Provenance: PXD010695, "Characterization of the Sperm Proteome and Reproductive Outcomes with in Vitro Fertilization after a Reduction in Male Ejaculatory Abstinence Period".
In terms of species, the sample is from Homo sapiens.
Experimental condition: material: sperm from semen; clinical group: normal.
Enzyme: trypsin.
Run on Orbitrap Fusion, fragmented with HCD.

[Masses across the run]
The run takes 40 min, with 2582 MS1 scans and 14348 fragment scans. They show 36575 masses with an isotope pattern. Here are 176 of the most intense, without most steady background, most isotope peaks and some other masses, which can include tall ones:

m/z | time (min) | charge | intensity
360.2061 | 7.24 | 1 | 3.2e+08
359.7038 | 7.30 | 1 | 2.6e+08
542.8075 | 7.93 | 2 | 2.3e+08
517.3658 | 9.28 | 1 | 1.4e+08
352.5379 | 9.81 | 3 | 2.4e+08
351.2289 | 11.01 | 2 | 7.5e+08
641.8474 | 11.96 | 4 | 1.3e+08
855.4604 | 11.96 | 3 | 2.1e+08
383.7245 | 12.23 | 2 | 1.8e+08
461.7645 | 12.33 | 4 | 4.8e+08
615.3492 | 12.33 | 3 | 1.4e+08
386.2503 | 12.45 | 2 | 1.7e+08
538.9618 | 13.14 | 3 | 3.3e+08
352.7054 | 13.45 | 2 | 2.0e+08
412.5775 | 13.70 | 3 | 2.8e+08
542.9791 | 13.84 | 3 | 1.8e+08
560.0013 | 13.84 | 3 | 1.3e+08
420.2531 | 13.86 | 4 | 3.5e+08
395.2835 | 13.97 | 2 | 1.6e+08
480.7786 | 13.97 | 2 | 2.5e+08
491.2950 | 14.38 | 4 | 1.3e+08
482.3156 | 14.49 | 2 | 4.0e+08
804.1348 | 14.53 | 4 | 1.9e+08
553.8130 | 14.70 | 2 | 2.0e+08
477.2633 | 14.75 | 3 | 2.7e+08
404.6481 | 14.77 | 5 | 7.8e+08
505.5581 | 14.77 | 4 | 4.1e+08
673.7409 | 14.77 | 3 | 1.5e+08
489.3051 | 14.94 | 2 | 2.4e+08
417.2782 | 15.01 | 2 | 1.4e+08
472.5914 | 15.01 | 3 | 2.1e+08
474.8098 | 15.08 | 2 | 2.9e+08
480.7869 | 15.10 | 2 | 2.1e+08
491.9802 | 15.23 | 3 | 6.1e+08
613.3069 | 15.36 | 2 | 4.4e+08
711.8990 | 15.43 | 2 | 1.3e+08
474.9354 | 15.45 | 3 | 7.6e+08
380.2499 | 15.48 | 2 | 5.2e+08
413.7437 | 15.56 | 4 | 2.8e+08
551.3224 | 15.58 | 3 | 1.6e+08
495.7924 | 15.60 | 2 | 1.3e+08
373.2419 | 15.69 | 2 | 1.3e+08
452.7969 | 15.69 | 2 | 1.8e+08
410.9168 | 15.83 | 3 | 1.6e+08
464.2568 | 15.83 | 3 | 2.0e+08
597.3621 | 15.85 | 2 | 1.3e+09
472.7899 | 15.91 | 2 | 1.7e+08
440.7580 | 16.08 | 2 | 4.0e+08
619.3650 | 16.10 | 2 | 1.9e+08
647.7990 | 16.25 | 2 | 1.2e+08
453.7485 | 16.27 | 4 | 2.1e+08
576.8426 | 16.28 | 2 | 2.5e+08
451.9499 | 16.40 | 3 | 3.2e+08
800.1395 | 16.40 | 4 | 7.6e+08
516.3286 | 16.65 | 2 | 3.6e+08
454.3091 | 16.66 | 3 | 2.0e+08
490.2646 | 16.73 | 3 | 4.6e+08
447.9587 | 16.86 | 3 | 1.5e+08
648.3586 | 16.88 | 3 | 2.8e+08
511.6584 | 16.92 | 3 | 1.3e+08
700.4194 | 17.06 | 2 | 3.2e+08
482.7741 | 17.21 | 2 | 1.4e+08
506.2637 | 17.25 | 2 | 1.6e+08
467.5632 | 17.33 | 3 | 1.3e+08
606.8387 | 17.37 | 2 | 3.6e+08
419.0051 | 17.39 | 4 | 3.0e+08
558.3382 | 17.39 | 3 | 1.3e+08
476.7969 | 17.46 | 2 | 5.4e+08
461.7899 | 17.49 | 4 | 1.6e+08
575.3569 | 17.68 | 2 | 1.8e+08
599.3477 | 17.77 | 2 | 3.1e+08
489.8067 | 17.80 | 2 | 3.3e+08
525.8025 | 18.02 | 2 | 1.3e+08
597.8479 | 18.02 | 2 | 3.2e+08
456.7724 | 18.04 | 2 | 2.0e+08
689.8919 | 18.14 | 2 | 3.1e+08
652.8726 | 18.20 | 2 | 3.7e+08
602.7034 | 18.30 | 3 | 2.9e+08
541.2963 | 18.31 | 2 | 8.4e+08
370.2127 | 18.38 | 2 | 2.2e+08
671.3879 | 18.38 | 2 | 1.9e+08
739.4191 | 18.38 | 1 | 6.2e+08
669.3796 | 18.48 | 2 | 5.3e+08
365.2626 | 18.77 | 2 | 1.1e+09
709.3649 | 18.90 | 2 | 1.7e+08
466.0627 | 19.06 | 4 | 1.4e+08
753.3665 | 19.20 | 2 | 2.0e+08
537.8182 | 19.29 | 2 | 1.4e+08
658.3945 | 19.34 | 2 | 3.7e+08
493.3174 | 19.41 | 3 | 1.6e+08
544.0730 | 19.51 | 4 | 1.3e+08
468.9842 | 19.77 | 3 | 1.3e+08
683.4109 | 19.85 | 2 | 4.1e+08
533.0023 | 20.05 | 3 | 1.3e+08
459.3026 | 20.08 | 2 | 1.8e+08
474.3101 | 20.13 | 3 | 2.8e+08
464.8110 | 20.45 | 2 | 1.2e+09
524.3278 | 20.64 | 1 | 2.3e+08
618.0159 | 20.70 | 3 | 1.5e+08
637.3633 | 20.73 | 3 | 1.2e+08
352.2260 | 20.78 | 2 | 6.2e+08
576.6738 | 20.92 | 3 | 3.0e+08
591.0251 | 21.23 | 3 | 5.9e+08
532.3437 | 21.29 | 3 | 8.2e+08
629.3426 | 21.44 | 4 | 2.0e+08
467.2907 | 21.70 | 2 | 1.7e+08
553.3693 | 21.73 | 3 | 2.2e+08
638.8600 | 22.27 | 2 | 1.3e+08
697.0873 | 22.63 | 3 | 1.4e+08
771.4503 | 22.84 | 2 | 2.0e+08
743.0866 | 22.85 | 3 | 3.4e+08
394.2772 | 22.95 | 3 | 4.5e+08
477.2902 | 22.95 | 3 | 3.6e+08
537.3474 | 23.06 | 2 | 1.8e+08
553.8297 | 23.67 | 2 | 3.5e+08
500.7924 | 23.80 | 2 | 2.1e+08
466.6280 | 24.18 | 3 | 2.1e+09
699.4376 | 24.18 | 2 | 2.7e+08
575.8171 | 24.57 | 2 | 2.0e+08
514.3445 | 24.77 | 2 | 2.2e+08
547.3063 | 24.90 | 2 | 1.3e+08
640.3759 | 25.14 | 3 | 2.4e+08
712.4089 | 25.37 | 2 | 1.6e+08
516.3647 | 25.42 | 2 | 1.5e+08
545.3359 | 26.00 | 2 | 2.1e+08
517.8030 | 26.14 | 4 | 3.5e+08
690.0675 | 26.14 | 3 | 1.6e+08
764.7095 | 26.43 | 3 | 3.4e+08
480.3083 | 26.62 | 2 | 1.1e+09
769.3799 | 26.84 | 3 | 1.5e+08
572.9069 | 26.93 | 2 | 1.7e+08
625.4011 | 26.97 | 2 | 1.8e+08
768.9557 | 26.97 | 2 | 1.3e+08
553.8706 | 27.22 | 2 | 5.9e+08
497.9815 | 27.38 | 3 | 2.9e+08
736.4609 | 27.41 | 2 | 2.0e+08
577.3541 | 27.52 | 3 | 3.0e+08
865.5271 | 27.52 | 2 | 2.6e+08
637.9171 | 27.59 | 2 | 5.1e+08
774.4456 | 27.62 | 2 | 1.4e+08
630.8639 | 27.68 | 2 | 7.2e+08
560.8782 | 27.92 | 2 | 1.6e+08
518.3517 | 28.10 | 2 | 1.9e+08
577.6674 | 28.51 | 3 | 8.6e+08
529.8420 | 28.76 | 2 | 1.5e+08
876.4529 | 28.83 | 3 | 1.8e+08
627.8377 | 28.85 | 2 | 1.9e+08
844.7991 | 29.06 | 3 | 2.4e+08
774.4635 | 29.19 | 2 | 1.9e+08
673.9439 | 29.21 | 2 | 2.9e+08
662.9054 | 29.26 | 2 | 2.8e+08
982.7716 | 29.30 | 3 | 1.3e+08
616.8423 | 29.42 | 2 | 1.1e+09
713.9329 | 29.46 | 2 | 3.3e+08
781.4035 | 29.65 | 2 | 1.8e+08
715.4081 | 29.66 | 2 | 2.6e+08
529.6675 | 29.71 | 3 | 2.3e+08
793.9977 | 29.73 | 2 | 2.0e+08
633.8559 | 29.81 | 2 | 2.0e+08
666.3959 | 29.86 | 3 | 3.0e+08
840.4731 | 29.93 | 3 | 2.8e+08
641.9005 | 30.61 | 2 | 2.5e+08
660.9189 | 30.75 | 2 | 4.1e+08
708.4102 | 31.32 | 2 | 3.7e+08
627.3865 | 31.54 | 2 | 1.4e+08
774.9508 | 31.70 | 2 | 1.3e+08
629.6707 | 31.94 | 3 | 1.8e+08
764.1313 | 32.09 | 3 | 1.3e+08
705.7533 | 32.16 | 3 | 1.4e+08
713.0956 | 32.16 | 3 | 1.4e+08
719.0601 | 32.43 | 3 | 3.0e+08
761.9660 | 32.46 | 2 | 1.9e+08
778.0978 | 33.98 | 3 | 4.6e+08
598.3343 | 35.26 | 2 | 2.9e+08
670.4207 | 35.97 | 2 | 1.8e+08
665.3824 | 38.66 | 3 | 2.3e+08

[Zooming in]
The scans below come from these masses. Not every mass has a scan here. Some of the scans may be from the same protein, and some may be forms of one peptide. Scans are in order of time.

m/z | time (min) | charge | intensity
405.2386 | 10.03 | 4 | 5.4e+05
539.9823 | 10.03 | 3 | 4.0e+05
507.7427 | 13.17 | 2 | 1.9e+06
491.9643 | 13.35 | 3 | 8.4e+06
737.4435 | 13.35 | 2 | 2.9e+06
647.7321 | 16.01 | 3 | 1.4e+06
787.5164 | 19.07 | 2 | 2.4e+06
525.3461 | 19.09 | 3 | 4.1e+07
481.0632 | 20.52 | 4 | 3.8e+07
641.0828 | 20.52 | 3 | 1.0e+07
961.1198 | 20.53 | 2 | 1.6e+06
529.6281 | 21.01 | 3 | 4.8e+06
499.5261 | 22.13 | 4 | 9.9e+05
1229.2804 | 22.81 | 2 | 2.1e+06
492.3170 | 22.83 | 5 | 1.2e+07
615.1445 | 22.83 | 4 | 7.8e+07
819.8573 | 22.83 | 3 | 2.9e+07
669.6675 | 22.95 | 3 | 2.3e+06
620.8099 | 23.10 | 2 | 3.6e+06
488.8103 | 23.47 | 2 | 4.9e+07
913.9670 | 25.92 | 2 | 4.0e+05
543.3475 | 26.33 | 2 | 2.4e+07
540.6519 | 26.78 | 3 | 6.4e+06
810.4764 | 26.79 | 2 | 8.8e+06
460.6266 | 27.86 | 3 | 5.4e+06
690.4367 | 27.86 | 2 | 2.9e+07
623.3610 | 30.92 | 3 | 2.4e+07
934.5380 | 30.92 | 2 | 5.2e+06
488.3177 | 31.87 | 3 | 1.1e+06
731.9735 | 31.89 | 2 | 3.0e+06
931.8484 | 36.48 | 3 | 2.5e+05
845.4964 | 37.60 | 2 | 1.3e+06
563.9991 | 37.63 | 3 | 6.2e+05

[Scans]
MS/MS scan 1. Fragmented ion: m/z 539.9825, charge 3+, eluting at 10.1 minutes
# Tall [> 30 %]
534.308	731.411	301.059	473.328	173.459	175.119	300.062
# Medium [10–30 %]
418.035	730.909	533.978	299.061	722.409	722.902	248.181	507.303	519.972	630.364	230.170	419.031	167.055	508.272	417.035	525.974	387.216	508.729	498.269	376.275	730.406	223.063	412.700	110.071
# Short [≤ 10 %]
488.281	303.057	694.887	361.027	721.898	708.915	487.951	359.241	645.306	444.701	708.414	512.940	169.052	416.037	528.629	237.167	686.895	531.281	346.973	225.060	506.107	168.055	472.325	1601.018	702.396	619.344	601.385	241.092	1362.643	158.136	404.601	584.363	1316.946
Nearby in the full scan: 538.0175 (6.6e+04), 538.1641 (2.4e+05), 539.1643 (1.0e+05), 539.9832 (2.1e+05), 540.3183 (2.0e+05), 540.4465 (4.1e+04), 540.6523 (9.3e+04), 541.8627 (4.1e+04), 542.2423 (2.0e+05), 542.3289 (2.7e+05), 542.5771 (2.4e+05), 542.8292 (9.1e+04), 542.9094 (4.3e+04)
Putative peptide: [TMT6plex]-EK[TMT6plex]EREEIAR - 98%
From: Nuclear receptor coactivator 5 (NCOA5, Q9HCD5)
Explained peaks:
* 175.119 = y1
* 230.170 = tag ion
* 359.241 = y3
* 387.216 = y6++
* 488.281 = y4
* 533.978 = precursor-H2O+++
* 534.308 = precursor-NH3+++
* 630.364 = b6++
* 686.895 = b7++
* 722.409 = b8++

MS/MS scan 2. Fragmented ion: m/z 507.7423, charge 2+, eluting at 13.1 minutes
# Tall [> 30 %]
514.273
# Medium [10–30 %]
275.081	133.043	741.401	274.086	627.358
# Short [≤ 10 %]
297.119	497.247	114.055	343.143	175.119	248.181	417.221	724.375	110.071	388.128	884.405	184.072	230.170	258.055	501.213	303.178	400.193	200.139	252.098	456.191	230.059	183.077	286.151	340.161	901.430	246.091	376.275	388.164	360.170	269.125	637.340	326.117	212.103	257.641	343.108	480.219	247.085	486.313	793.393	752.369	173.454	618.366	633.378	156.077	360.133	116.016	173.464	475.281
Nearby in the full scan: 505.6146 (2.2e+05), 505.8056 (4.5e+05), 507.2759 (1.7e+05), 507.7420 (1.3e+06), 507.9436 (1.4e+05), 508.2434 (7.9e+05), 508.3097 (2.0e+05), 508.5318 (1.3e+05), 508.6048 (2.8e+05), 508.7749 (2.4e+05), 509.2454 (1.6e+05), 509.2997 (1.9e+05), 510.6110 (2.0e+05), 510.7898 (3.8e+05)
Putative peptide: [Acetyl]-AC[Carbamidomethyl]NIPNQR - 99%
From: DnaJ homolog subfamily C member 5B (DNAJC5B, Q9UF47)
Explained peaks:
* 114.055 = b1
* 133.043 = immonium C(cam)
* 175.119 = y1
* 212.103 = int. PN
* 246.091 = a2
* 247.085 = int. C[Carbamidomethyl]N-CO
* 257.641 = y4++
* 274.086 = b2
* 275.081 = int. C[Carbamidomethyl]N
* 286.151 = y2-NH3
* 303.178 = y2
* 340.161 = int. PNQ
* 360.133 = a3
* 388.128 = b3
* 388.164 = int. C[Carbamidomethyl]NI
* 400.193 = y3-NH3
* 417.221 = y3
* 497.247 = y4-NH3
* 501.213 = b4
* 514.273 = y4
* 627.358 = y5
* 724.375 = y6-NH3
* 741.401 = y6
* 884.405 = y7-NH3
* 901.430 = y7

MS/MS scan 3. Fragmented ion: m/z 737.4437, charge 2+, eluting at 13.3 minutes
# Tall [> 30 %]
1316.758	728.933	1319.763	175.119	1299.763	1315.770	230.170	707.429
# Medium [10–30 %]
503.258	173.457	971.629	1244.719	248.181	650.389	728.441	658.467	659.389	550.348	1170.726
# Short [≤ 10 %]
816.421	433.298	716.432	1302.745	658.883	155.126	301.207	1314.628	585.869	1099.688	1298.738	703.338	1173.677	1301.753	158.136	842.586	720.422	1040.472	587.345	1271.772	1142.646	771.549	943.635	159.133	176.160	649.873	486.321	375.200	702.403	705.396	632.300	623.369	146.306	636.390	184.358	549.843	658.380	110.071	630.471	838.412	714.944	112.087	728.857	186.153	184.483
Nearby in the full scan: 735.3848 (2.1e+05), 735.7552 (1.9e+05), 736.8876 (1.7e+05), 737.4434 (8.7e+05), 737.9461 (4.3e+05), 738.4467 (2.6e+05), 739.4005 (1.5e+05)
Putative peptide: [TMT6plex]-AK[TMT6plex]LAEQAER - 99%
From: 14-3-3 protein epsilon (YWHAE, P62258) (or a close relative)
Explained peaks:
* 112.087 = immonium R-NH3
* 175.119 = y1
* 230.170 = tag ion
* 301.207 = b1
* 375.200 = y3
* 486.321 = b5++
* 503.258 = y4
* 550.348 = b6++
* 585.869 = b7++
* 587.345 = y8++
* 630.471 = a2
* 632.300 = y5
* 650.389 = b8++
* 658.467 = b2
* 703.338 = y6
* 728.441 = precursor-H2O++
* 728.933 = precursor-NH3++
* 771.549 = b3
* 816.421 = y7
* 842.586 = b4
* 943.635 = a5
* 971.629 = b5
* 1099.688 = b6
* 1170.726 = b7
* 1173.677 = y8
* 1271.772 = a8
* 1299.763 = b8

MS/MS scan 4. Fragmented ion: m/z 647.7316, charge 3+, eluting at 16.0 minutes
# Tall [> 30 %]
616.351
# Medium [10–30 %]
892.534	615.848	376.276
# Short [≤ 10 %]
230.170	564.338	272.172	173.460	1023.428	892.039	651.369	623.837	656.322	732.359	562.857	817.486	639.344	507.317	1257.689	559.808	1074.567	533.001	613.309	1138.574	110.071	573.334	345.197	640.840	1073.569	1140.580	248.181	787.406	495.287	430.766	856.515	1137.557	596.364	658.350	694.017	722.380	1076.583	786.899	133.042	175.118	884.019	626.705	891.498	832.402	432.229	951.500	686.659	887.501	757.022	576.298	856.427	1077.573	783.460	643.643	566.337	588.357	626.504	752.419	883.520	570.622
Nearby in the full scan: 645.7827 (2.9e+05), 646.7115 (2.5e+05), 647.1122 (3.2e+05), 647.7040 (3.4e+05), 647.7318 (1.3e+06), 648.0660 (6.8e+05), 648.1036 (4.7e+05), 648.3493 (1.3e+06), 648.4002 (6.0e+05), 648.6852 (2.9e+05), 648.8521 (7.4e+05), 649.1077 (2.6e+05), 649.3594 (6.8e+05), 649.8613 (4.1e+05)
Putative peptide: [TMT6plex]-DK[TMT6plex]DEYVK[TMT6plex]K[TMT6plex] - 85%
From: Sperm-associated antigen 6 (SPAG6, O75602)
Explained peaks:
* 230.170 = tag ion
* 345.197 = b1
* 376.276 = y1
* 533.001 = y7+++
* 562.857 = y5++
* 783.460 = b7++
* 817.486 = b3

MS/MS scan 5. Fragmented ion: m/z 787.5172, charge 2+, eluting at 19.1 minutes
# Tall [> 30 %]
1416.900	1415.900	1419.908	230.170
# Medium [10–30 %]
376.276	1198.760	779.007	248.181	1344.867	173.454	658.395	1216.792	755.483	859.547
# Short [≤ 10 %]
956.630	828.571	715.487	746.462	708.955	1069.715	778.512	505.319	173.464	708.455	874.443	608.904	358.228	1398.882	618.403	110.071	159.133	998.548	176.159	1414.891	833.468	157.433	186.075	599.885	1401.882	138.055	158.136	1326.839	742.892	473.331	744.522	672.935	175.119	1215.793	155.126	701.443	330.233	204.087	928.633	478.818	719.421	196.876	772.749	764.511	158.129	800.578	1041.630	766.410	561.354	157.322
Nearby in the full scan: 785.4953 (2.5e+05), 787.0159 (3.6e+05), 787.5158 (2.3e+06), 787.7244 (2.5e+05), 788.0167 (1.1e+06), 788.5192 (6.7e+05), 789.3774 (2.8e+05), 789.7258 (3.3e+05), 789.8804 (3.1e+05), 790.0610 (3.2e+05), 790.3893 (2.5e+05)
Putative peptide: [TMT6plex]-QK[TMT6plex]LQLEK[TMT6plex] - 99%
From: Myosin-9 (MYH9, P35579) (or a close relative)
Explained peaks:
* 230.170 = tag ion
* 330.233 = a1
* 358.228 = b1
* 376.276 = y1
* 478.818 = b4++
* 505.319 = y2
* 599.885 = b6++
* 608.904 = y6++
* 618.403 = y3
* 715.487 = b2
* 746.462 = y4
* 778.512 = precursor-H2O++
* 779.007 = precursor-NH3++
* 800.578 = a3
* 828.571 = b3
* 859.547 = y5
* 928.633 = a4
* 956.630 = b4
* 1069.715 = b5
* 1198.760 = b6
* 1216.792 = y6

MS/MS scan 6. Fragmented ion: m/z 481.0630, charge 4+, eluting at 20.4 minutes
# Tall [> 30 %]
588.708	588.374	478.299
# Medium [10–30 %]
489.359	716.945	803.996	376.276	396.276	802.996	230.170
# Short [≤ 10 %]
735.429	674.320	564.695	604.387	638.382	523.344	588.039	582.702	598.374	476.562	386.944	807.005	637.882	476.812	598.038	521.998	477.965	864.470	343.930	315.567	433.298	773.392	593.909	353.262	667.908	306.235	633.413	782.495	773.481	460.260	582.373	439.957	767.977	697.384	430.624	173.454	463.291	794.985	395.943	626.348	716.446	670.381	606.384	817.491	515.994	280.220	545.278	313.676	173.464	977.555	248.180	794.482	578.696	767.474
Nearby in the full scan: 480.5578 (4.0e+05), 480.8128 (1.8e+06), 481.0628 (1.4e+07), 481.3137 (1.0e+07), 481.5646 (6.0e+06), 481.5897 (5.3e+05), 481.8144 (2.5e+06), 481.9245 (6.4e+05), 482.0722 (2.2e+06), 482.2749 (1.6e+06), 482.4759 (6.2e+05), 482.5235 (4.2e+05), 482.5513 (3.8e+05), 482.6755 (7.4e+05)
Putative peptide: [TMT6plex]-K[TMT6plex]K[TMT6plex]LEMDLK[TMT6plex] - 99%
From: Myosin-9 (MYH9, P35579)
Explained peaks:
* 230.170 = tag ion
* 315.567 = b2+++
* 353.262 = b3+++
* 376.276 = y1
* 396.276 = b4+++
* 439.957 = b5+++
* 476.562 = precursor-H2O++++
* 476.812 = precursor-NH3++++
* 478.299 = b6+++
* 489.359 = y2
* 515.994 = b7+++
* 593.909 = b4++
* 604.387 = y3
* 667.908 = y7++
* 716.945 = b6++
* 735.429 = y4
* 773.481 = b7++
* 864.470 = y5
* 977.555 = y6

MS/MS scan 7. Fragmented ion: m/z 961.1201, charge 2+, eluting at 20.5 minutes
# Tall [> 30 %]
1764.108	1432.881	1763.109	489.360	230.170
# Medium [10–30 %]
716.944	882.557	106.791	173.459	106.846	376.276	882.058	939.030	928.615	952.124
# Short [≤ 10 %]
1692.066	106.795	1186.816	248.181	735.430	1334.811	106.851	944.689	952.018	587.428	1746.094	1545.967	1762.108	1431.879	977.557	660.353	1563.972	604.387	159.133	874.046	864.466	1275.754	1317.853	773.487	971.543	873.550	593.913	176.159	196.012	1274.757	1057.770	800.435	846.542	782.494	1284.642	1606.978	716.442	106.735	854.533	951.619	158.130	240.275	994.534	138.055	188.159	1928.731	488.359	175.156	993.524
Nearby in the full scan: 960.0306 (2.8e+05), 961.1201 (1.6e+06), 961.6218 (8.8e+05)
The same neutral mass as scan 6, at another charge and at about the same time. Shared peaks include scan 6's b6++, b7++, y1, y2, y3, y4, y5 and y6.
Putative peptide: [TMT6plex]-K[TMT6plex]K[TMT6plex]LEMDLK[TMT6plex] - 99%
From: Myosin-9 (MYH9, P35579)
Explained peaks:
* 230.170 = tag ion
* 376.276 = y1
* 489.360 = y2
* 587.428 = b1
* 593.913 = b4++
* 604.387 = y3
* 716.944 = b6++
* 735.430 = y4
* 773.487 = b7++
* 864.466 = y5
* 944.689 = b2
* 952.124 = precursor-H2O++
* 977.557 = y6
* 1057.770 = b3
* 1186.816 = b4
* 1317.853 = b5
* 1334.811 = y7
* 1432.881 = b6
* 1545.967 = b7

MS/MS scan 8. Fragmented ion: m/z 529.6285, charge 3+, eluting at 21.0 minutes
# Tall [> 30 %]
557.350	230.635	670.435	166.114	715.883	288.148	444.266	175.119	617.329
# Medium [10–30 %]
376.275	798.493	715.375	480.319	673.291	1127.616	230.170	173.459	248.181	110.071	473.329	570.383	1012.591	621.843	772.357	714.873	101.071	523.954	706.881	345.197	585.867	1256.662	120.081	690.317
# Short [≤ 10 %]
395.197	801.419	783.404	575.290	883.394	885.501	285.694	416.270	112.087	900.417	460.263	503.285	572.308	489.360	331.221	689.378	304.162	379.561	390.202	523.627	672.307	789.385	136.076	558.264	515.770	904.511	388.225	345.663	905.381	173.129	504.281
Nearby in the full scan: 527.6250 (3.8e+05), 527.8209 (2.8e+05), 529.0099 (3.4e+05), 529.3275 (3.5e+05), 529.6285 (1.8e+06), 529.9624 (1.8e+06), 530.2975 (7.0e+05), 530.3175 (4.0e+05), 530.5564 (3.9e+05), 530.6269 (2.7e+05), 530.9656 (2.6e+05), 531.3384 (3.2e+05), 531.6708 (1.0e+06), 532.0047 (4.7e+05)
Putative peptide: [TMT6plex]-DVLLQVDDERR - 99%
From: Myosin-9 (MYH9, P35579)
Explained peaks:
* 101.071 = immonium Q
* 112.087 = immonium R-NH3
* 166.114 = y2++
* 175.119 = y1
* 230.170 = tag ion
* 230.635 = y3++
* 288.148 = y4++
* 331.221 = y2
* 345.197 = b1
* 345.663 = y5++
* 395.197 = y6++
* 416.270 = a2
* 444.266 = b2
* 460.263 = y3
* 515.770 = y8++
* 523.627 = precursor-H2O+++
* 523.954 = precursor-NH3+++
* 557.350 = b3
* 558.264 = y4-NH3
* 572.308 = y9++
* 575.290 = y4
* 621.843 = y10++
* 670.435 = b4
* 672.307 = y5-H2O
* 673.291 = y5-NH3
* 690.317 = y5
* 706.881 = b10++
* 772.357 = y6-NH3
* 789.385 = y6
* 798.493 = b5
* 900.417 = y7-NH3
* 1012.591 = b7
* 1127.616 = b8
* 1256.662 = b9

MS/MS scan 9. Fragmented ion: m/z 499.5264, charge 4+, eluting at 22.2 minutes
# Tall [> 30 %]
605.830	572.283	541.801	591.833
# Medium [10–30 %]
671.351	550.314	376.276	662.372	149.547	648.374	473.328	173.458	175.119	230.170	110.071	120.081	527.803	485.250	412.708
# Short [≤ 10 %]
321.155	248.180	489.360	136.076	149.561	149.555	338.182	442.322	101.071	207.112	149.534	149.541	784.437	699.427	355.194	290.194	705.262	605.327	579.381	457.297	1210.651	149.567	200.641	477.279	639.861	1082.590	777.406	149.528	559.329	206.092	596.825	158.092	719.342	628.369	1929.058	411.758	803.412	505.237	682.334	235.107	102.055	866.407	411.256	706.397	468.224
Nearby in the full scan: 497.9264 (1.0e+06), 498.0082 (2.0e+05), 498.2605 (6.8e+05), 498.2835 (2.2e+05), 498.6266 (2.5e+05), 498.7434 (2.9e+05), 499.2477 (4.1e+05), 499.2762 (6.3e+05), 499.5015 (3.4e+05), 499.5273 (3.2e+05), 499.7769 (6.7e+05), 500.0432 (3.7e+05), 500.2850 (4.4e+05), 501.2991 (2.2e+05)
Putative peptide: [TMT6plex]-FHRPVSEQIVSFYR isolated at M+1 - 99%
From: Dedicator of cytokinesis protein 1 (DOCK1, Q14185)
Explained peaks:
* 101.071 = immonium Q
* 102.055 = immonium E
* 110.071 = immonium H
* 120.081 = immonium F
* 136.076 = immonium Y
* 158.092 = y1-NH3
* 175.119 = y1
* 207.112 = int. SF-CO
* 230.170 = tag ion
* 235.107 = int. SF
* 321.155 = y2-NH3
* 338.182 = y2
* 468.224 = y3-NH3
* 477.279 = b6++
* 485.250 = y3
* 541.801 = b7++
* 572.283 = y4
* 596.825 = b8-H2O++
* 605.830 = b8++
* 662.372 = b9++
* 671.351 = y5
* 784.437 = y6
* 1082.590 = b7
* 1210.651 = b8

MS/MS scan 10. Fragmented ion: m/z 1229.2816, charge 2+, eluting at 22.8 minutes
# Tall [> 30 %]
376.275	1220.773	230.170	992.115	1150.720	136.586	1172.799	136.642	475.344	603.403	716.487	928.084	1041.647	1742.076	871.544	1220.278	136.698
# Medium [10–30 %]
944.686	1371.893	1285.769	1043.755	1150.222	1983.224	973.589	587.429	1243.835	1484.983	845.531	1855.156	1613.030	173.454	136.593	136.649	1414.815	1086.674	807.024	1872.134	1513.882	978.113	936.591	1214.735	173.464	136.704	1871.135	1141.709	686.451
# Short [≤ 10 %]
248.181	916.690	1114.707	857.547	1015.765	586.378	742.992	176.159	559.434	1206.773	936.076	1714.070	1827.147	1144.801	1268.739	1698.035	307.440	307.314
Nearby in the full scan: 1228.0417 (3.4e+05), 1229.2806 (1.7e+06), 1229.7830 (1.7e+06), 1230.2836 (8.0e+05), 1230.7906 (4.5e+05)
Putative peptide: [TMT6plex]-K[TMT6plex]K[TMT6plex]VEAQLQELQVK[TMT6plex] - 99%
From: Myosin-9 (MYH9, P35579)
Explained peaks:
* 230.170 = tag ion
* 376.275 = y1
* 475.344 = y2
* 559.434 = a1
* 586.378 = y3-NH3
* 587.429 = b1
* 603.403 = y3
* 686.451 = b6++
* 716.487 = y4
* 742.992 = b7++
* 807.024 = b8++
* 845.531 = y5
* 871.544 = b9++
* 916.690 = a2
* 928.084 = b10++
* 936.076 = y12++
* 944.686 = b2
* 973.589 = y6
* 992.115 = b11++
* 1015.765 = a3
* 1041.647 = b12++
* 1043.755 = b3
* 1086.674 = y7
* 1144.801 = a4
* 1172.799 = b4
* 1214.735 = y8
* 1220.278 = precursor-H2O++
* 1220.773 = precursor-NH3++
* 1243.835 = b5
* 1268.739 = y9-NH3
* 1285.769 = y9
* 1371.893 = b6
* 1414.815 = y10
* 1484.983 = b7
* 1513.882 = y11
* 1613.030 = b8
* 1742.076 = b9
* 1855.156 = b10
* 1871.135 = y12
* 1872.134 = y12 M+1
* 1983.224 = b11

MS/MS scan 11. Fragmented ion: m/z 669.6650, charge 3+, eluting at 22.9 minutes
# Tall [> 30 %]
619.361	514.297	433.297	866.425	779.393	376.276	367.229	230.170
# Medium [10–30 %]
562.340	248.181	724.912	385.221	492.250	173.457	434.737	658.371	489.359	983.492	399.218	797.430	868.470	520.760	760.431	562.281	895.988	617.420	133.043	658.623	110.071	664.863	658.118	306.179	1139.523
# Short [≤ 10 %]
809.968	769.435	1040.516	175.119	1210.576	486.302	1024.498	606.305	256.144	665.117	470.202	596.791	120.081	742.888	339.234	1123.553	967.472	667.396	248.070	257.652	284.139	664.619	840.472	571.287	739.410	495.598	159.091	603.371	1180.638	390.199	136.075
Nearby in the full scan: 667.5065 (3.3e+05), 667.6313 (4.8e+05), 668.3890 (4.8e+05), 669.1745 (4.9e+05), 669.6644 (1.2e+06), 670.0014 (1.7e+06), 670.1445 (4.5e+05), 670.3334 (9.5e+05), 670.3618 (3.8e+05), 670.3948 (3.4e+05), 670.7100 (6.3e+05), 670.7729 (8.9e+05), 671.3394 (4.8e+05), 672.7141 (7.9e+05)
Putative peptide: [TMT6plex]-HFPWADGTSC[Carbamidomethyl]GEGK[TMT6plex] - 99%
From: A disintegrin and metalloproteinase with thrombospondin motifs 1 (ADAMTS1, Q9UHI8) (or a close relative)
Explained peaks:
* 110.071 = immonium H
* 120.081 = immonium F
* 133.043 = immonium C(cam)
* 159.091 = immonium W
* 230.170 = tag ion
* 248.070 = int. SC[Carbamidomethyl]
* 256.144 = int. PW-CO
* 257.652 = b2++
* 284.139 = int. PW
* 306.179 = b3++
* 339.234 = a1
* 367.229 = b1
* 376.276 = y1
* 390.199 = y5++
* 399.218 = b4++
* 433.297 = y2
* 434.737 = b5++
* 470.202 = int. PWAD
* 486.302 = a2
* 492.250 = b6++
* 514.297 = b2
* 520.760 = b7++
* 562.281 = b8-H2O++
* 562.340 = y3
* 571.287 = b8++
* 619.361 = y4
* 769.435 = a4
* 779.393 = y5
* 797.430 = b4
* 840.472 = a5
* 866.425 = y6
* 868.470 = b5
* 967.472 = y7
* 983.492 = b6
* 1024.498 = y8
* 1040.516 = b7
* 1123.553 = b8-H2O
* 1139.523 = y9

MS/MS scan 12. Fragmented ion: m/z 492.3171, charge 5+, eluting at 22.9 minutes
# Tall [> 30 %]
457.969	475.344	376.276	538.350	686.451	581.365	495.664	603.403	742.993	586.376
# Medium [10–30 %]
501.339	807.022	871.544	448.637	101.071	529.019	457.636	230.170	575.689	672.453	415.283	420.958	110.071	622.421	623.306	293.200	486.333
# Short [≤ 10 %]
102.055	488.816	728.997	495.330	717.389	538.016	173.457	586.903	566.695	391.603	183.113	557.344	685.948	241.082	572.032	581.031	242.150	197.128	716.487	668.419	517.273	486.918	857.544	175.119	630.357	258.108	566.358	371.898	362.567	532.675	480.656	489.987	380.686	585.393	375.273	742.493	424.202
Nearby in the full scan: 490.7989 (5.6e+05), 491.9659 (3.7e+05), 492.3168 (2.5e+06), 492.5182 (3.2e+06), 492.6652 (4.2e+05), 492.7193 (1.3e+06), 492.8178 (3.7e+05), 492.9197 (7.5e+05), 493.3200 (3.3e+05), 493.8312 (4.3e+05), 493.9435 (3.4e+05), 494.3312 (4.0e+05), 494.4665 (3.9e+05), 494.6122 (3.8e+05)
The same neutral mass as scan 10, in a different charge state and at about the same time. The peaks in common include scan 10's b6++, b7++, b8++, b9++, y1, y2, y3 and y4.
Putative peptide: [TMT6plex]-K[TMT6plex]K[TMT6plex]VEAQLQELQVK[TMT6plex] - 99%
From: Myosin-9 (MYH9, P35579)
Explained peaks:
* 101.071 = immonium Q
* 102.055 = immonium E
* 230.170 = tag ion
* 242.150 = int. QL
* 258.108 = int. QE
* 376.276 = y1
* 391.603 = b4+++
* 415.283 = b5+++
* 457.969 = b6+++
* 475.344 = y2
* 495.664 = b7+++
* 538.350 = b8+++
* 581.365 = b9+++
* 585.393 = y3-H2O
* 586.376 = y3-NH3
* 586.903 = b4++
* 603.403 = y3
* 622.421 = b5++
* 686.451 = b6++
* 716.487 = y4
* 742.993 = b7++
* 807.022 = b8++
* 871.544 = b9++

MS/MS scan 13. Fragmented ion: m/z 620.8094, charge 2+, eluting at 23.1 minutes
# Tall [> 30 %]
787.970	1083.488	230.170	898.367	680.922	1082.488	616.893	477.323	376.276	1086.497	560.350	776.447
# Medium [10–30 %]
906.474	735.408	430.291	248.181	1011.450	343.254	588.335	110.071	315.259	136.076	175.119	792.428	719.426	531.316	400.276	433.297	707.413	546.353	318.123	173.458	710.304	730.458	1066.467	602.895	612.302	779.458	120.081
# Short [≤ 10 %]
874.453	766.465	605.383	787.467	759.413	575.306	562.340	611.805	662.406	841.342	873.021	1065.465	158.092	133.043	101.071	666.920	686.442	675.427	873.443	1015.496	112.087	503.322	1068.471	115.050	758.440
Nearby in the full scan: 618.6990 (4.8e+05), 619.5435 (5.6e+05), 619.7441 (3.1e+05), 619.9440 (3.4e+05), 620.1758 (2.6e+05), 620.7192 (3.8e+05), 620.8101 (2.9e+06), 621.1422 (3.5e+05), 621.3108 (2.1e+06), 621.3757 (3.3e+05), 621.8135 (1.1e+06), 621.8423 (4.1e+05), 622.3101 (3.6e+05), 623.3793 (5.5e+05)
Putative peptide: [TMT6plex]-LGMGFGNC[Carbamidomethyl]R - 99%
From: ADP-ribosylation factor GTPase-activating protein 3 (ARFGAP3, Q9NP61)
Explained peaks:
* 112.087 = immonium R-NH3
* 120.081 = immonium F
* 133.043 = immonium C(cam)
* 158.092 = y1-NH3
* 175.119 = y1
* 230.170 = tag ion
* 315.259 = a1
* 318.123 = y2-NH3
* 343.254 = b1
* 400.276 = b2
* 503.322 = a3
* 531.316 = b3
* 588.335 = b4
* 611.805 = precursor-H2O++
* 612.302 = precursor-NH3++
* 707.413 = a5
* 710.304 = y6
* 735.408 = b5
* 792.428 = b6
* 841.342 = y7
* 898.367 = y8
* 906.474 = b7

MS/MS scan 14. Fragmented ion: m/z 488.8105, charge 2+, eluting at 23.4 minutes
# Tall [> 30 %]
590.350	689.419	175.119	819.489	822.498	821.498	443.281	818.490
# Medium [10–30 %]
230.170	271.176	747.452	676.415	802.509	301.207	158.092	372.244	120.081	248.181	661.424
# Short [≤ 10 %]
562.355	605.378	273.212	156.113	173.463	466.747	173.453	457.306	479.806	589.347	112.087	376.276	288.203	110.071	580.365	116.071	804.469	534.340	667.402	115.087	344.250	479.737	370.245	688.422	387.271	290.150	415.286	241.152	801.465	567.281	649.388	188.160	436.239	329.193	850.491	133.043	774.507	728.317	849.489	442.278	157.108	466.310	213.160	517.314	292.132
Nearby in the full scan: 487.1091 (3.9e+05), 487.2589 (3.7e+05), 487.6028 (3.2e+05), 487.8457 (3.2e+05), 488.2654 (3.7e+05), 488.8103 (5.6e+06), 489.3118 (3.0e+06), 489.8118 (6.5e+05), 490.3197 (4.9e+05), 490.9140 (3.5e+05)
Putative peptide: [TMT6plex]-AAAFVLR - 99%
From: Sperm-associated antigen 6 (SPAG6, O75602)
Explained peaks:
* 112.087 = immonium R-NH3
* 120.081 = immonium F
* 157.108 = y1-H2O
* 158.092 = y1-NH3
* 175.119 = y1
* 213.160 = int. VL
* 230.170 = tag ion
* 271.176 = y2-NH3
* 273.212 = a1
* 288.203 = y2
* 290.150 = int. AAF
* 301.207 = b1
* 344.250 = a2
* 370.245 = y3-NH3
* 372.244 = b2
* 387.271 = y3
* 415.286 = a3
* 443.281 = b3
* 479.806 = precursor-H2O++
* 517.314 = y4-NH3
* 534.340 = y4
* 562.355 = a4
* 590.350 = b4
* 605.378 = y5
* 661.424 = a5
* 676.415 = y6
* 689.419 = b5
* 774.507 = a6
* 802.509 = b6

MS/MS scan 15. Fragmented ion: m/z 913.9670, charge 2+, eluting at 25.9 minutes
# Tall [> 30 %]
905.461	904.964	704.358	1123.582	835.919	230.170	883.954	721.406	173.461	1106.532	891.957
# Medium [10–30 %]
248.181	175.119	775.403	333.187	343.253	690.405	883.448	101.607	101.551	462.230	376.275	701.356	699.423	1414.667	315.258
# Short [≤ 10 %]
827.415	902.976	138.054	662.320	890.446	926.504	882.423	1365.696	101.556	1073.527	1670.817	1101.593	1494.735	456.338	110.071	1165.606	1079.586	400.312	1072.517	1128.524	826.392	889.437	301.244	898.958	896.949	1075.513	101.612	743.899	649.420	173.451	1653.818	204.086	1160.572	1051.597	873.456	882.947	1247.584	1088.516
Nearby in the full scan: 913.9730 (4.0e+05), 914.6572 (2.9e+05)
Putative peptide: [TMT6plex]-ILGADTSVDLEETGR, carrying a sodium ion in place of a proton (+21.982 Da) at an undetermined site - 90%
From: ATP synthase F(1) complex subunit alpha, mitochondrial (ATP5F1A, P25705)
Explained peaks:
* 175.119 = y1
* 230.170 = tag ion
* 315.258 = a1
* 333.187 = y3
* 343.253 = b1
* 456.338 = b2
* 462.230 = y4
* 704.358 = y6
* 721.406 = b5
* 904.964 = precursor-H2O++
* 905.461 = precursor-NH3++
* 1088.516 = y10-H2O
* 1106.532 = y10
* 1123.582 = b9
* 1365.696 = b11
* 1494.735 = b12

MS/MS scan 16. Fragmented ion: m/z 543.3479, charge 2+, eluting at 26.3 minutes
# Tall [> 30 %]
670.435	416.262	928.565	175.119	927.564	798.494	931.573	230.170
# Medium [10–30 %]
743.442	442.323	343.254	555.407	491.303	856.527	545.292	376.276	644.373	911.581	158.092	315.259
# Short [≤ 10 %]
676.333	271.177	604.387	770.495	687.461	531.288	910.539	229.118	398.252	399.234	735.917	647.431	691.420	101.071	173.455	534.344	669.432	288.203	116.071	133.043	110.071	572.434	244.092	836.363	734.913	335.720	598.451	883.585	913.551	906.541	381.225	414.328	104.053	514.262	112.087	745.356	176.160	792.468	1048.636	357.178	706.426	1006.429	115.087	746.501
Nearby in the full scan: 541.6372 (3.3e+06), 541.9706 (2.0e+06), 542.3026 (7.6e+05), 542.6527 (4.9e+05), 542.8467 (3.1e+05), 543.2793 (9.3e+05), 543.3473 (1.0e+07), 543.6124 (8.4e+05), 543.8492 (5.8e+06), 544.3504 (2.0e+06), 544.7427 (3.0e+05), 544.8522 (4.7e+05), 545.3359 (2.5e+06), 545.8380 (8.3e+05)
Putative peptide: [TMT6plex]-LVLDQLR - 99%
From: Myosin-9 (MYH9, P35579) (or a close relative)
Explained peaks:
* 101.071 = immonium Q
* 112.087 = immonium R-NH3
* 158.092 = y1-NH3
* 175.119 = y1
* 229.118 = int. LD
* 230.170 = tag ion
* 244.092 = int. DQ
* 271.177 = y2-NH3
* 288.203 = y2
* 315.259 = a1
* 343.254 = b1
* 357.178 = int. LDQ
* 398.252 = y3-H2O
* 399.234 = y3-NH3
* 414.328 = a2
* 416.262 = y3
* 442.323 = b2
* 514.262 = y4-NH3
* 531.288 = y4
* 534.344 = precursor-H2O++
* 555.407 = b3
* 644.373 = y5
* 670.435 = b4
* 743.442 = y6
* 770.495 = a5
* 798.494 = b5
* 883.585 = a6
* 911.581 = b6

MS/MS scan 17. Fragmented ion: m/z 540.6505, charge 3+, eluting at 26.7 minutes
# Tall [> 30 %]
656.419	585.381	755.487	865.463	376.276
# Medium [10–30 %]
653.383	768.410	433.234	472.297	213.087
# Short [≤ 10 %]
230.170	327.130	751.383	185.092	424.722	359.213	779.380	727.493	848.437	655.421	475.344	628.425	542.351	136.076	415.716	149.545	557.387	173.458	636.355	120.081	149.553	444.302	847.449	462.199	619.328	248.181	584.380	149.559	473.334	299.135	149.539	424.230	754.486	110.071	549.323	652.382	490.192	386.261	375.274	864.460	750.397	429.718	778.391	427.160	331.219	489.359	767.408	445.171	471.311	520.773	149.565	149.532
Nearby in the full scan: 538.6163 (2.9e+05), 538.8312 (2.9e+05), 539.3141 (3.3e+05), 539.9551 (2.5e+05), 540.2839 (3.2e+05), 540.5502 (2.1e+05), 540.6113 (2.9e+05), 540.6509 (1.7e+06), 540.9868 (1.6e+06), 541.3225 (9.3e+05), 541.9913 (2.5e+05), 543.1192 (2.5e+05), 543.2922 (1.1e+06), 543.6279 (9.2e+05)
Putative peptide: [TMT6plex]-ELLAVPDNYK[TMT6plex] - 99%
From: Phosphoserine aminotransferase (PSAT1, Q9Y617)
Explained peaks:
* 136.076 = immonium Y
* 185.092 = int. PD-CO
* 213.087 = int. PD
* 230.170 = tag ion
* 327.130 = int. PDN
* 331.219 = a1
* 359.213 = b1
* 376.276 = y1
* 424.230 = y5-H2O++
* 424.722 = y5-NH3++
* 433.234 = y5++
* 444.302 = a2
* 472.297 = b2
* 490.192 = int. PDNY
* 557.387 = a3
* 585.381 = b3
* 628.425 = a4
* 636.355 = y3-NH3
* 653.383 = y3
* 656.419 = b4
* 727.493 = a5
* 750.397 = y4-H2O
* 751.383 = y4-NH3
* 755.487 = b5
* 768.410 = y4
* 847.449 = y5-H2O
* 848.437 = y5-NH3
* 865.463 = y5

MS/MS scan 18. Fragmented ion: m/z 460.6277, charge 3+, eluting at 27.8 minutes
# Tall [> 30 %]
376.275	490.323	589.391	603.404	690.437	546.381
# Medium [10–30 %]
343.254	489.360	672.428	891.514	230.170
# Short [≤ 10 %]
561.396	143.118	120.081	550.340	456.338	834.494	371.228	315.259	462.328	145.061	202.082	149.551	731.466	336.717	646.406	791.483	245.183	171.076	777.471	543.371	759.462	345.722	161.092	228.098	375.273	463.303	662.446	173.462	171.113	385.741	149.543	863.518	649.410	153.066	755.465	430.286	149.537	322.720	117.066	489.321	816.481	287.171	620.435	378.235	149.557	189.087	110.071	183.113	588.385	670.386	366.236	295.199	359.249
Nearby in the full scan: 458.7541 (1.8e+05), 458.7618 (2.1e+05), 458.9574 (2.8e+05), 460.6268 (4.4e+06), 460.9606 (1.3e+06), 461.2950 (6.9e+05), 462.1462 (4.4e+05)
Putative peptide: [TMT6plex]-LFVTSGGLK[TMT6plex] - 99%
From: Sperm-associated antigen 6 (SPAG6, O75602)
Explained peaks:
* 117.066 = int. SG-CO
* 120.081 = immonium F
* 143.118 = int. GL-CO
* 145.061 = int. SG
* 161.092 = int. TS-CO
* 171.076 = int. TS-H2O
* 171.113 = int. GL
* 189.087 = int. TS
* 202.082 = int. SGG
* 230.170 = tag ion
* 245.183 = y2++
* 315.259 = a1
* 336.717 = y5-H2O++
* 343.254 = b1
* 345.722 = y5++
* 359.249 = y1-NH3
* 376.275 = y1
* 462.328 = a2
* 489.360 = y2
* 490.323 = b2
* 546.381 = y3
* 561.396 = a3
* 589.391 = b3
* 603.404 = y4
* 662.446 = a4
* 672.428 = b4-H2O
* 690.437 = b4
* 759.462 = b5-H2O
* 777.471 = b5
* 791.483 = y6
* 816.481 = b6-H2O
* 834.494 = b6
* 863.518 = a7
* 891.514 = b7

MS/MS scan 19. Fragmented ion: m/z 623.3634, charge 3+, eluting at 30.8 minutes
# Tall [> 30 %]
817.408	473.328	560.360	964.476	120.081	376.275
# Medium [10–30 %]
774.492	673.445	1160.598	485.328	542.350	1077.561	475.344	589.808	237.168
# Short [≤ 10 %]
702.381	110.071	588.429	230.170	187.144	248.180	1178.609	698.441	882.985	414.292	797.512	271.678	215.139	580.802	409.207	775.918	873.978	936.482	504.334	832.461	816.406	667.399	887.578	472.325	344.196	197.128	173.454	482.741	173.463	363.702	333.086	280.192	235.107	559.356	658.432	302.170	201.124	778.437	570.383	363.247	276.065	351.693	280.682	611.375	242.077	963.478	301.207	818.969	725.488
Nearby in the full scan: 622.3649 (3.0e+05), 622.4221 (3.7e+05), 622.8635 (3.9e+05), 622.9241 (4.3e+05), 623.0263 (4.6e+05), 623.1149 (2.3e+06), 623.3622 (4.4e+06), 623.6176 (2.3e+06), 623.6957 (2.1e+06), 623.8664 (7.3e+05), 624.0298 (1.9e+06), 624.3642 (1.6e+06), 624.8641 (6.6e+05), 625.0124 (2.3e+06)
Putative peptide: [TMT6plex]-QVLQVFEQYQK[TMT6plex] - 90%
From: Sperm-associated antigen 6 (SPAG6, O75602)
Explained peaks:
* 120.081 = immonium F
* 230.170 = tag ion
* 376.275 = y1
* 504.334 = y2
* 570.383 = b3
* 667.399 = y3
* 698.441 = b4
* 778.437 = y4-NH3
* 797.512 = b5

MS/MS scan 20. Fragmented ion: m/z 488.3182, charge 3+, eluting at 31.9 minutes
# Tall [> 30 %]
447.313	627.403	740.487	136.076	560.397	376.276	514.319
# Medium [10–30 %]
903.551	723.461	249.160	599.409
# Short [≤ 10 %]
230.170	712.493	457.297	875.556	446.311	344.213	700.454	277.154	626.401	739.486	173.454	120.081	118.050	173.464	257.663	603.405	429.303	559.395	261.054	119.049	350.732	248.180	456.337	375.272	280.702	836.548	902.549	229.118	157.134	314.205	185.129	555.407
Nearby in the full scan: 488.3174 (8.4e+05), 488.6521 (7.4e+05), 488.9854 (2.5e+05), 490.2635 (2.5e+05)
Putative peptide: [TMT6plex]-NLGLLYIAK[TMT6plex] - 99%
From: Zinc finger MYND domain-containing protein 12 (ZMYND12, Q9H0C1)
Explained peaks:
* 136.076 = immonium Y
* 157.134 = int. IA-CO
* 185.129 = int. IA
* 230.170 = tag ion
* 249.160 = int. LY-CO
* 277.154 = int. LY
* 280.702 = y3++
* 344.213 = b1
* 376.276 = y1
* 429.303 = a2
* 447.313 = y2
* 457.297 = b2
* 514.319 = b3
* 560.397 = y3
* 599.409 = a4
* 627.403 = b4
* 712.493 = a5
* 723.461 = y4
* 740.487 = b5
* 836.548 = y5
* 875.556 = a6
* 903.551 = b6

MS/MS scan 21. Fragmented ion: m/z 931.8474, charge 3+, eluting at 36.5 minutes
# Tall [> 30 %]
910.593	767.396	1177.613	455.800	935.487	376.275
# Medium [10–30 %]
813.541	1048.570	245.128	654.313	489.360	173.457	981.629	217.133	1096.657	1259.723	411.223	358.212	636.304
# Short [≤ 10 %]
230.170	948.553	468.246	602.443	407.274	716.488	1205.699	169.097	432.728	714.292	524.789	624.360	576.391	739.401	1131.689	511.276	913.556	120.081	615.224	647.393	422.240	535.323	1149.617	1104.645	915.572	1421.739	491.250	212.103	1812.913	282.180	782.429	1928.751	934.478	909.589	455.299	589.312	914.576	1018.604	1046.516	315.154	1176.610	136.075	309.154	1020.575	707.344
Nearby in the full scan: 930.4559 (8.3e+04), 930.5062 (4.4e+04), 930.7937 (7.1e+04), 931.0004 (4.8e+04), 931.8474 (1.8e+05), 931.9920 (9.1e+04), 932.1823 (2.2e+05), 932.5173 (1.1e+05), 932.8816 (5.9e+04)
Putative peptide: [TMT6plex]-C[Carbamidomethyl]TYLPALEPFLYDAPPNILK[TMT6plex] - 99%
From: Sperm-associated antigen 6 (SPAG6, O75602)
Explained peaks:
* 120.081 = immonium F
* 136.075 = immonium Y
* 169.097 = int. PA
* 212.103 = int. PN
* 217.133 = int. PF-CO
* 230.170 = tag ion
* 245.128 = int. PF
* 282.180 = int. LPA
* 309.154 = int. PPN
* 358.212 = int. PFL
* 376.275 = y1
* 407.274 = y5++
* 411.223 = int. PALE
* 422.240 = int. PPNI
* 455.800 = y6++
* 489.360 = y2
* 491.250 = b2
* 535.323 = int. PPNIL
* 602.443 = y3
* 636.304 = b3-H2O
* 654.313 = b3
* 707.344 = int. PFLYDA
* 716.488 = y4
* 739.401 = a4
* 767.396 = b4
* 813.541 = y5
* 910.593 = y6
* 935.487 = b6
* 981.629 = y7
* 1020.575 = a7
* 1048.570 = b7
* 1096.657 = y8
* 1149.617 = a8
* 1177.613 = b8
* 1259.723 = y9
* 1421.739 = b10
* 1812.913 = b13

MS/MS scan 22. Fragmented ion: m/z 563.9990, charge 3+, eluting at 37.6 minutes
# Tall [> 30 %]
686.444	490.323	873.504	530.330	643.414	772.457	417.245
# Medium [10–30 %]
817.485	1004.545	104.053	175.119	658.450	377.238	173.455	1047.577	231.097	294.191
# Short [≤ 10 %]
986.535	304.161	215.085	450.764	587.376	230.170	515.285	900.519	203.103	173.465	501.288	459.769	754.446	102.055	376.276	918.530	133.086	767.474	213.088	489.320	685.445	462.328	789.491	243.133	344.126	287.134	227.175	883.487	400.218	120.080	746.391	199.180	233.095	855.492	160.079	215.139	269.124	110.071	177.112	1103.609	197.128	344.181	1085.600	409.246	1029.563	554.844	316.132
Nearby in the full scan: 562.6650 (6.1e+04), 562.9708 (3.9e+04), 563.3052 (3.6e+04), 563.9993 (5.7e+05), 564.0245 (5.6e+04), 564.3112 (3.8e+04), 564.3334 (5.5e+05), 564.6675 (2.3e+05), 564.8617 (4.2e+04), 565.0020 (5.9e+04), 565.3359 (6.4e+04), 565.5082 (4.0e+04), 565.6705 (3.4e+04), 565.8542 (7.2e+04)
Putative peptide: [TMT6plex]-FLPVMTEILLER - 99%
From: Isoform 2 of Dynein regulatory complex protein 8 (EFCAB2, Q5VUJ9-2) (or a close relative)
Explained peaks:
* 102.055 = immonium E
* 104.053 = immonium M
* 120.080 = immonium F
* 175.119 = y1
* 197.128 = int. PV
* 199.180 = int. IL-CO
* 203.103 = int. TE-CO
* 213.088 = int. TE-H2O
* 215.085 = int. MT-H2O
* 215.139 = int. EI-CO
* 227.175 = int. IL
* 230.170 = tag ion
* 231.097 = int. TE
* 233.095 = int. MT
* 243.133 = int. EI
* 287.134 = y2-NH3
* 304.161 = y2
* 344.181 = int. TEI
* 377.238 = b1
* 400.218 = y3-NH3
* 417.245 = y3
* 462.328 = a2
* 490.323 = b2
* 530.330 = y4
* 587.376 = b3
* 643.414 = y5
* 658.450 = a4
* 686.444 = b4
* 754.446 = y6-H2O
* 772.457 = y6
* 789.491 = a5
* 817.485 = b5
* 855.492 = y7-H2O
* 873.504 = y7
* 900.519 = b6-H2O
* 918.530 = b6
* 986.535 = y8-H2O
* 1004.545 = y8
* 1029.563 = b7-H2O
* 1047.577 = b7
* 1085.600 = y9-H2O
* 1103.609 = y9

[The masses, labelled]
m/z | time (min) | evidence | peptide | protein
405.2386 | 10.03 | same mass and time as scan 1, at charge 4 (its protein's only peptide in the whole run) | [TMT6plex]-EK[TMT6plex]EREEIAR | NCOA5 (rests on one peptide)
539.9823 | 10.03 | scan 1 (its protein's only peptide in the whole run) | [TMT6plex]-EK[TMT6plex]EREEIAR | NCOA5 (rests on one peptide)
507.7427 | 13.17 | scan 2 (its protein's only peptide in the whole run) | [Acetyl]-AC[Carbamidomethyl]NIPNQR | DNAJC5B (rests on one peptide)
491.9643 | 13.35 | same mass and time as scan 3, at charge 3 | [TMT6plex]-AK[TMT6plex]LAEQAER | YWHAE (or a close relative)
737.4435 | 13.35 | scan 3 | [TMT6plex]-AK[TMT6plex]LAEQAER | YWHAE (or a close relative)
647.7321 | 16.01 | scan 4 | [TMT6plex]-DK[TMT6plex]DEYVK[TMT6plex]K[TMT6plex] | SPAG6
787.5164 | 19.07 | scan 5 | [TMT6plex]-QK[TMT6plex]LQLEK[TMT6plex] | MYH9 (or a close relative)
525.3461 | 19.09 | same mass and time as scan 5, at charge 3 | [TMT6plex]-QK[TMT6plex]LQLEK[TMT6plex] | MYH9 (or a close relative)
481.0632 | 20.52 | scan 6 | [TMT6plex]-K[TMT6plex]K[TMT6plex]LEMDLK[TMT6plex] | MYH9
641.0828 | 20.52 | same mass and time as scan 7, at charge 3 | [TMT6plex]-K[TMT6plex]K[TMT6plex]LEMDLK[TMT6plex] | MYH9
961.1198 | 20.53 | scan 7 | [TMT6plex]-K[TMT6plex]K[TMT6plex]LEMDLK[TMT6plex] | MYH9
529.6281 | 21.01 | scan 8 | [TMT6plex]-DVLLQVDDERR | MYH9
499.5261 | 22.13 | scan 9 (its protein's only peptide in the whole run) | [TMT6plex]-FHRPVSEQIVSFYR isolated at M+1 | DOCK1 (rests on one peptide)
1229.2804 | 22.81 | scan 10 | [TMT6plex]-K[TMT6plex]K[TMT6plex]VEAQLQELQVK[TMT6plex] | MYH9
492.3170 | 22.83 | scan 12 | [TMT6plex]-K[TMT6plex]K[TMT6plex]VEAQLQELQVK[TMT6plex] | MYH9
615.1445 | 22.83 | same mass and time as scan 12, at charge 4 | [TMT6plex]-K[TMT6plex]K[TMT6plex]VEAQLQELQVK[TMT6plex] | MYH9
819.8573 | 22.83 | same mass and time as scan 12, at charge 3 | [TMT6plex]-K[TMT6plex]K[TMT6plex]VEAQLQELQVK[TMT6plex] | MYH9
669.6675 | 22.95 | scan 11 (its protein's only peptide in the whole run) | [TMT6plex]-HFPWADGTSC[Carbamidomethyl]GEGK[TMT6plex] | ADAMTS1 (or a close relative) (rests on one peptide)
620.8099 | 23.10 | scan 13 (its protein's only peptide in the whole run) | [TMT6plex]-LGMGFGNC[Carbamidomethyl]R | ARFGAP3 (rests on one peptide)
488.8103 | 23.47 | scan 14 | [TMT6plex]-AAAFVLR | SPAG6
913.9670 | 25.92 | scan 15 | [TMT6plex]-ILGADTSVDLEETGR and a sodium ion in place of a proton (+21.982 Da), position not fixed by the fragments | ATP5F1A
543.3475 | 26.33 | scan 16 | [TMT6plex]-LVLDQLR | MYH9 (or a close relative)
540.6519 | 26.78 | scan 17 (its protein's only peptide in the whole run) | [TMT6plex]-ELLAVPDNYK[TMT6plex] | PSAT1 (rests on one peptide)
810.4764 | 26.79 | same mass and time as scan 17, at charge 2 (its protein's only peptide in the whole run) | [TMT6plex]-ELLAVPDNYK[TMT6plex] | PSAT1 (rests on one peptide)
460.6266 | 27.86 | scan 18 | [TMT6plex]-LFVTSGGLK[TMT6plex] | SPAG6
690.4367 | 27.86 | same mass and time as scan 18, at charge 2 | [TMT6plex]-LFVTSGGLK[TMT6plex] | SPAG6
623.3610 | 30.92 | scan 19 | [TMT6plex]-QVLQVFEQYQK[TMT6plex] | SPAG6
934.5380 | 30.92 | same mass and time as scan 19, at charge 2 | [TMT6plex]-QVLQVFEQYQK[TMT6plex] | SPAG6
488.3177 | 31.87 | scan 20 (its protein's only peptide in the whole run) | [TMT6plex]-NLGLLYIAK[TMT6plex] | ZMYND12 (rests on one peptide)
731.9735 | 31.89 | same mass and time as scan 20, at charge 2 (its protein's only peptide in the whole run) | [TMT6plex]-NLGLLYIAK[TMT6plex] | ZMYND12 (rests on one peptide)
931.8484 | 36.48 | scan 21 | [TMT6plex]-C[Carbamidomethyl]TYLPALEPFLYDAPPNILK[TMT6plex] | SPAG6
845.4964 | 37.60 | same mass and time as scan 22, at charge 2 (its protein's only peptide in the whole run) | [TMT6plex]-FLPVMTEILLER | EFCAB2 (or a close relative) (rests on one peptide)
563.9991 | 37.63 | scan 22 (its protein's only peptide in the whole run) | [TMT6plex]-FLPVMTEILLER | EFCAB2 (or a close relative) (rests on one peptide)

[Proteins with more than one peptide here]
- Scans 4, 14, 18, 19 and 21: 5 peptides of Sperm-associated antigen 6 (SPAG6, O75602). These scans cover residues 5-15, 102-108, 262-269, 411-430 and 449-457 of its 509 residues.
- Scans 5, 6, 7, 8, 10, 12 and 16: 5 peptides of Myosin-9 (MYH9, P35579). These scans cover residues 687-693, 960-966, 1248-1260, 1613-1620 and 1846-1856 of its 1960 residues. 2 of the peptides could also come from a close relative.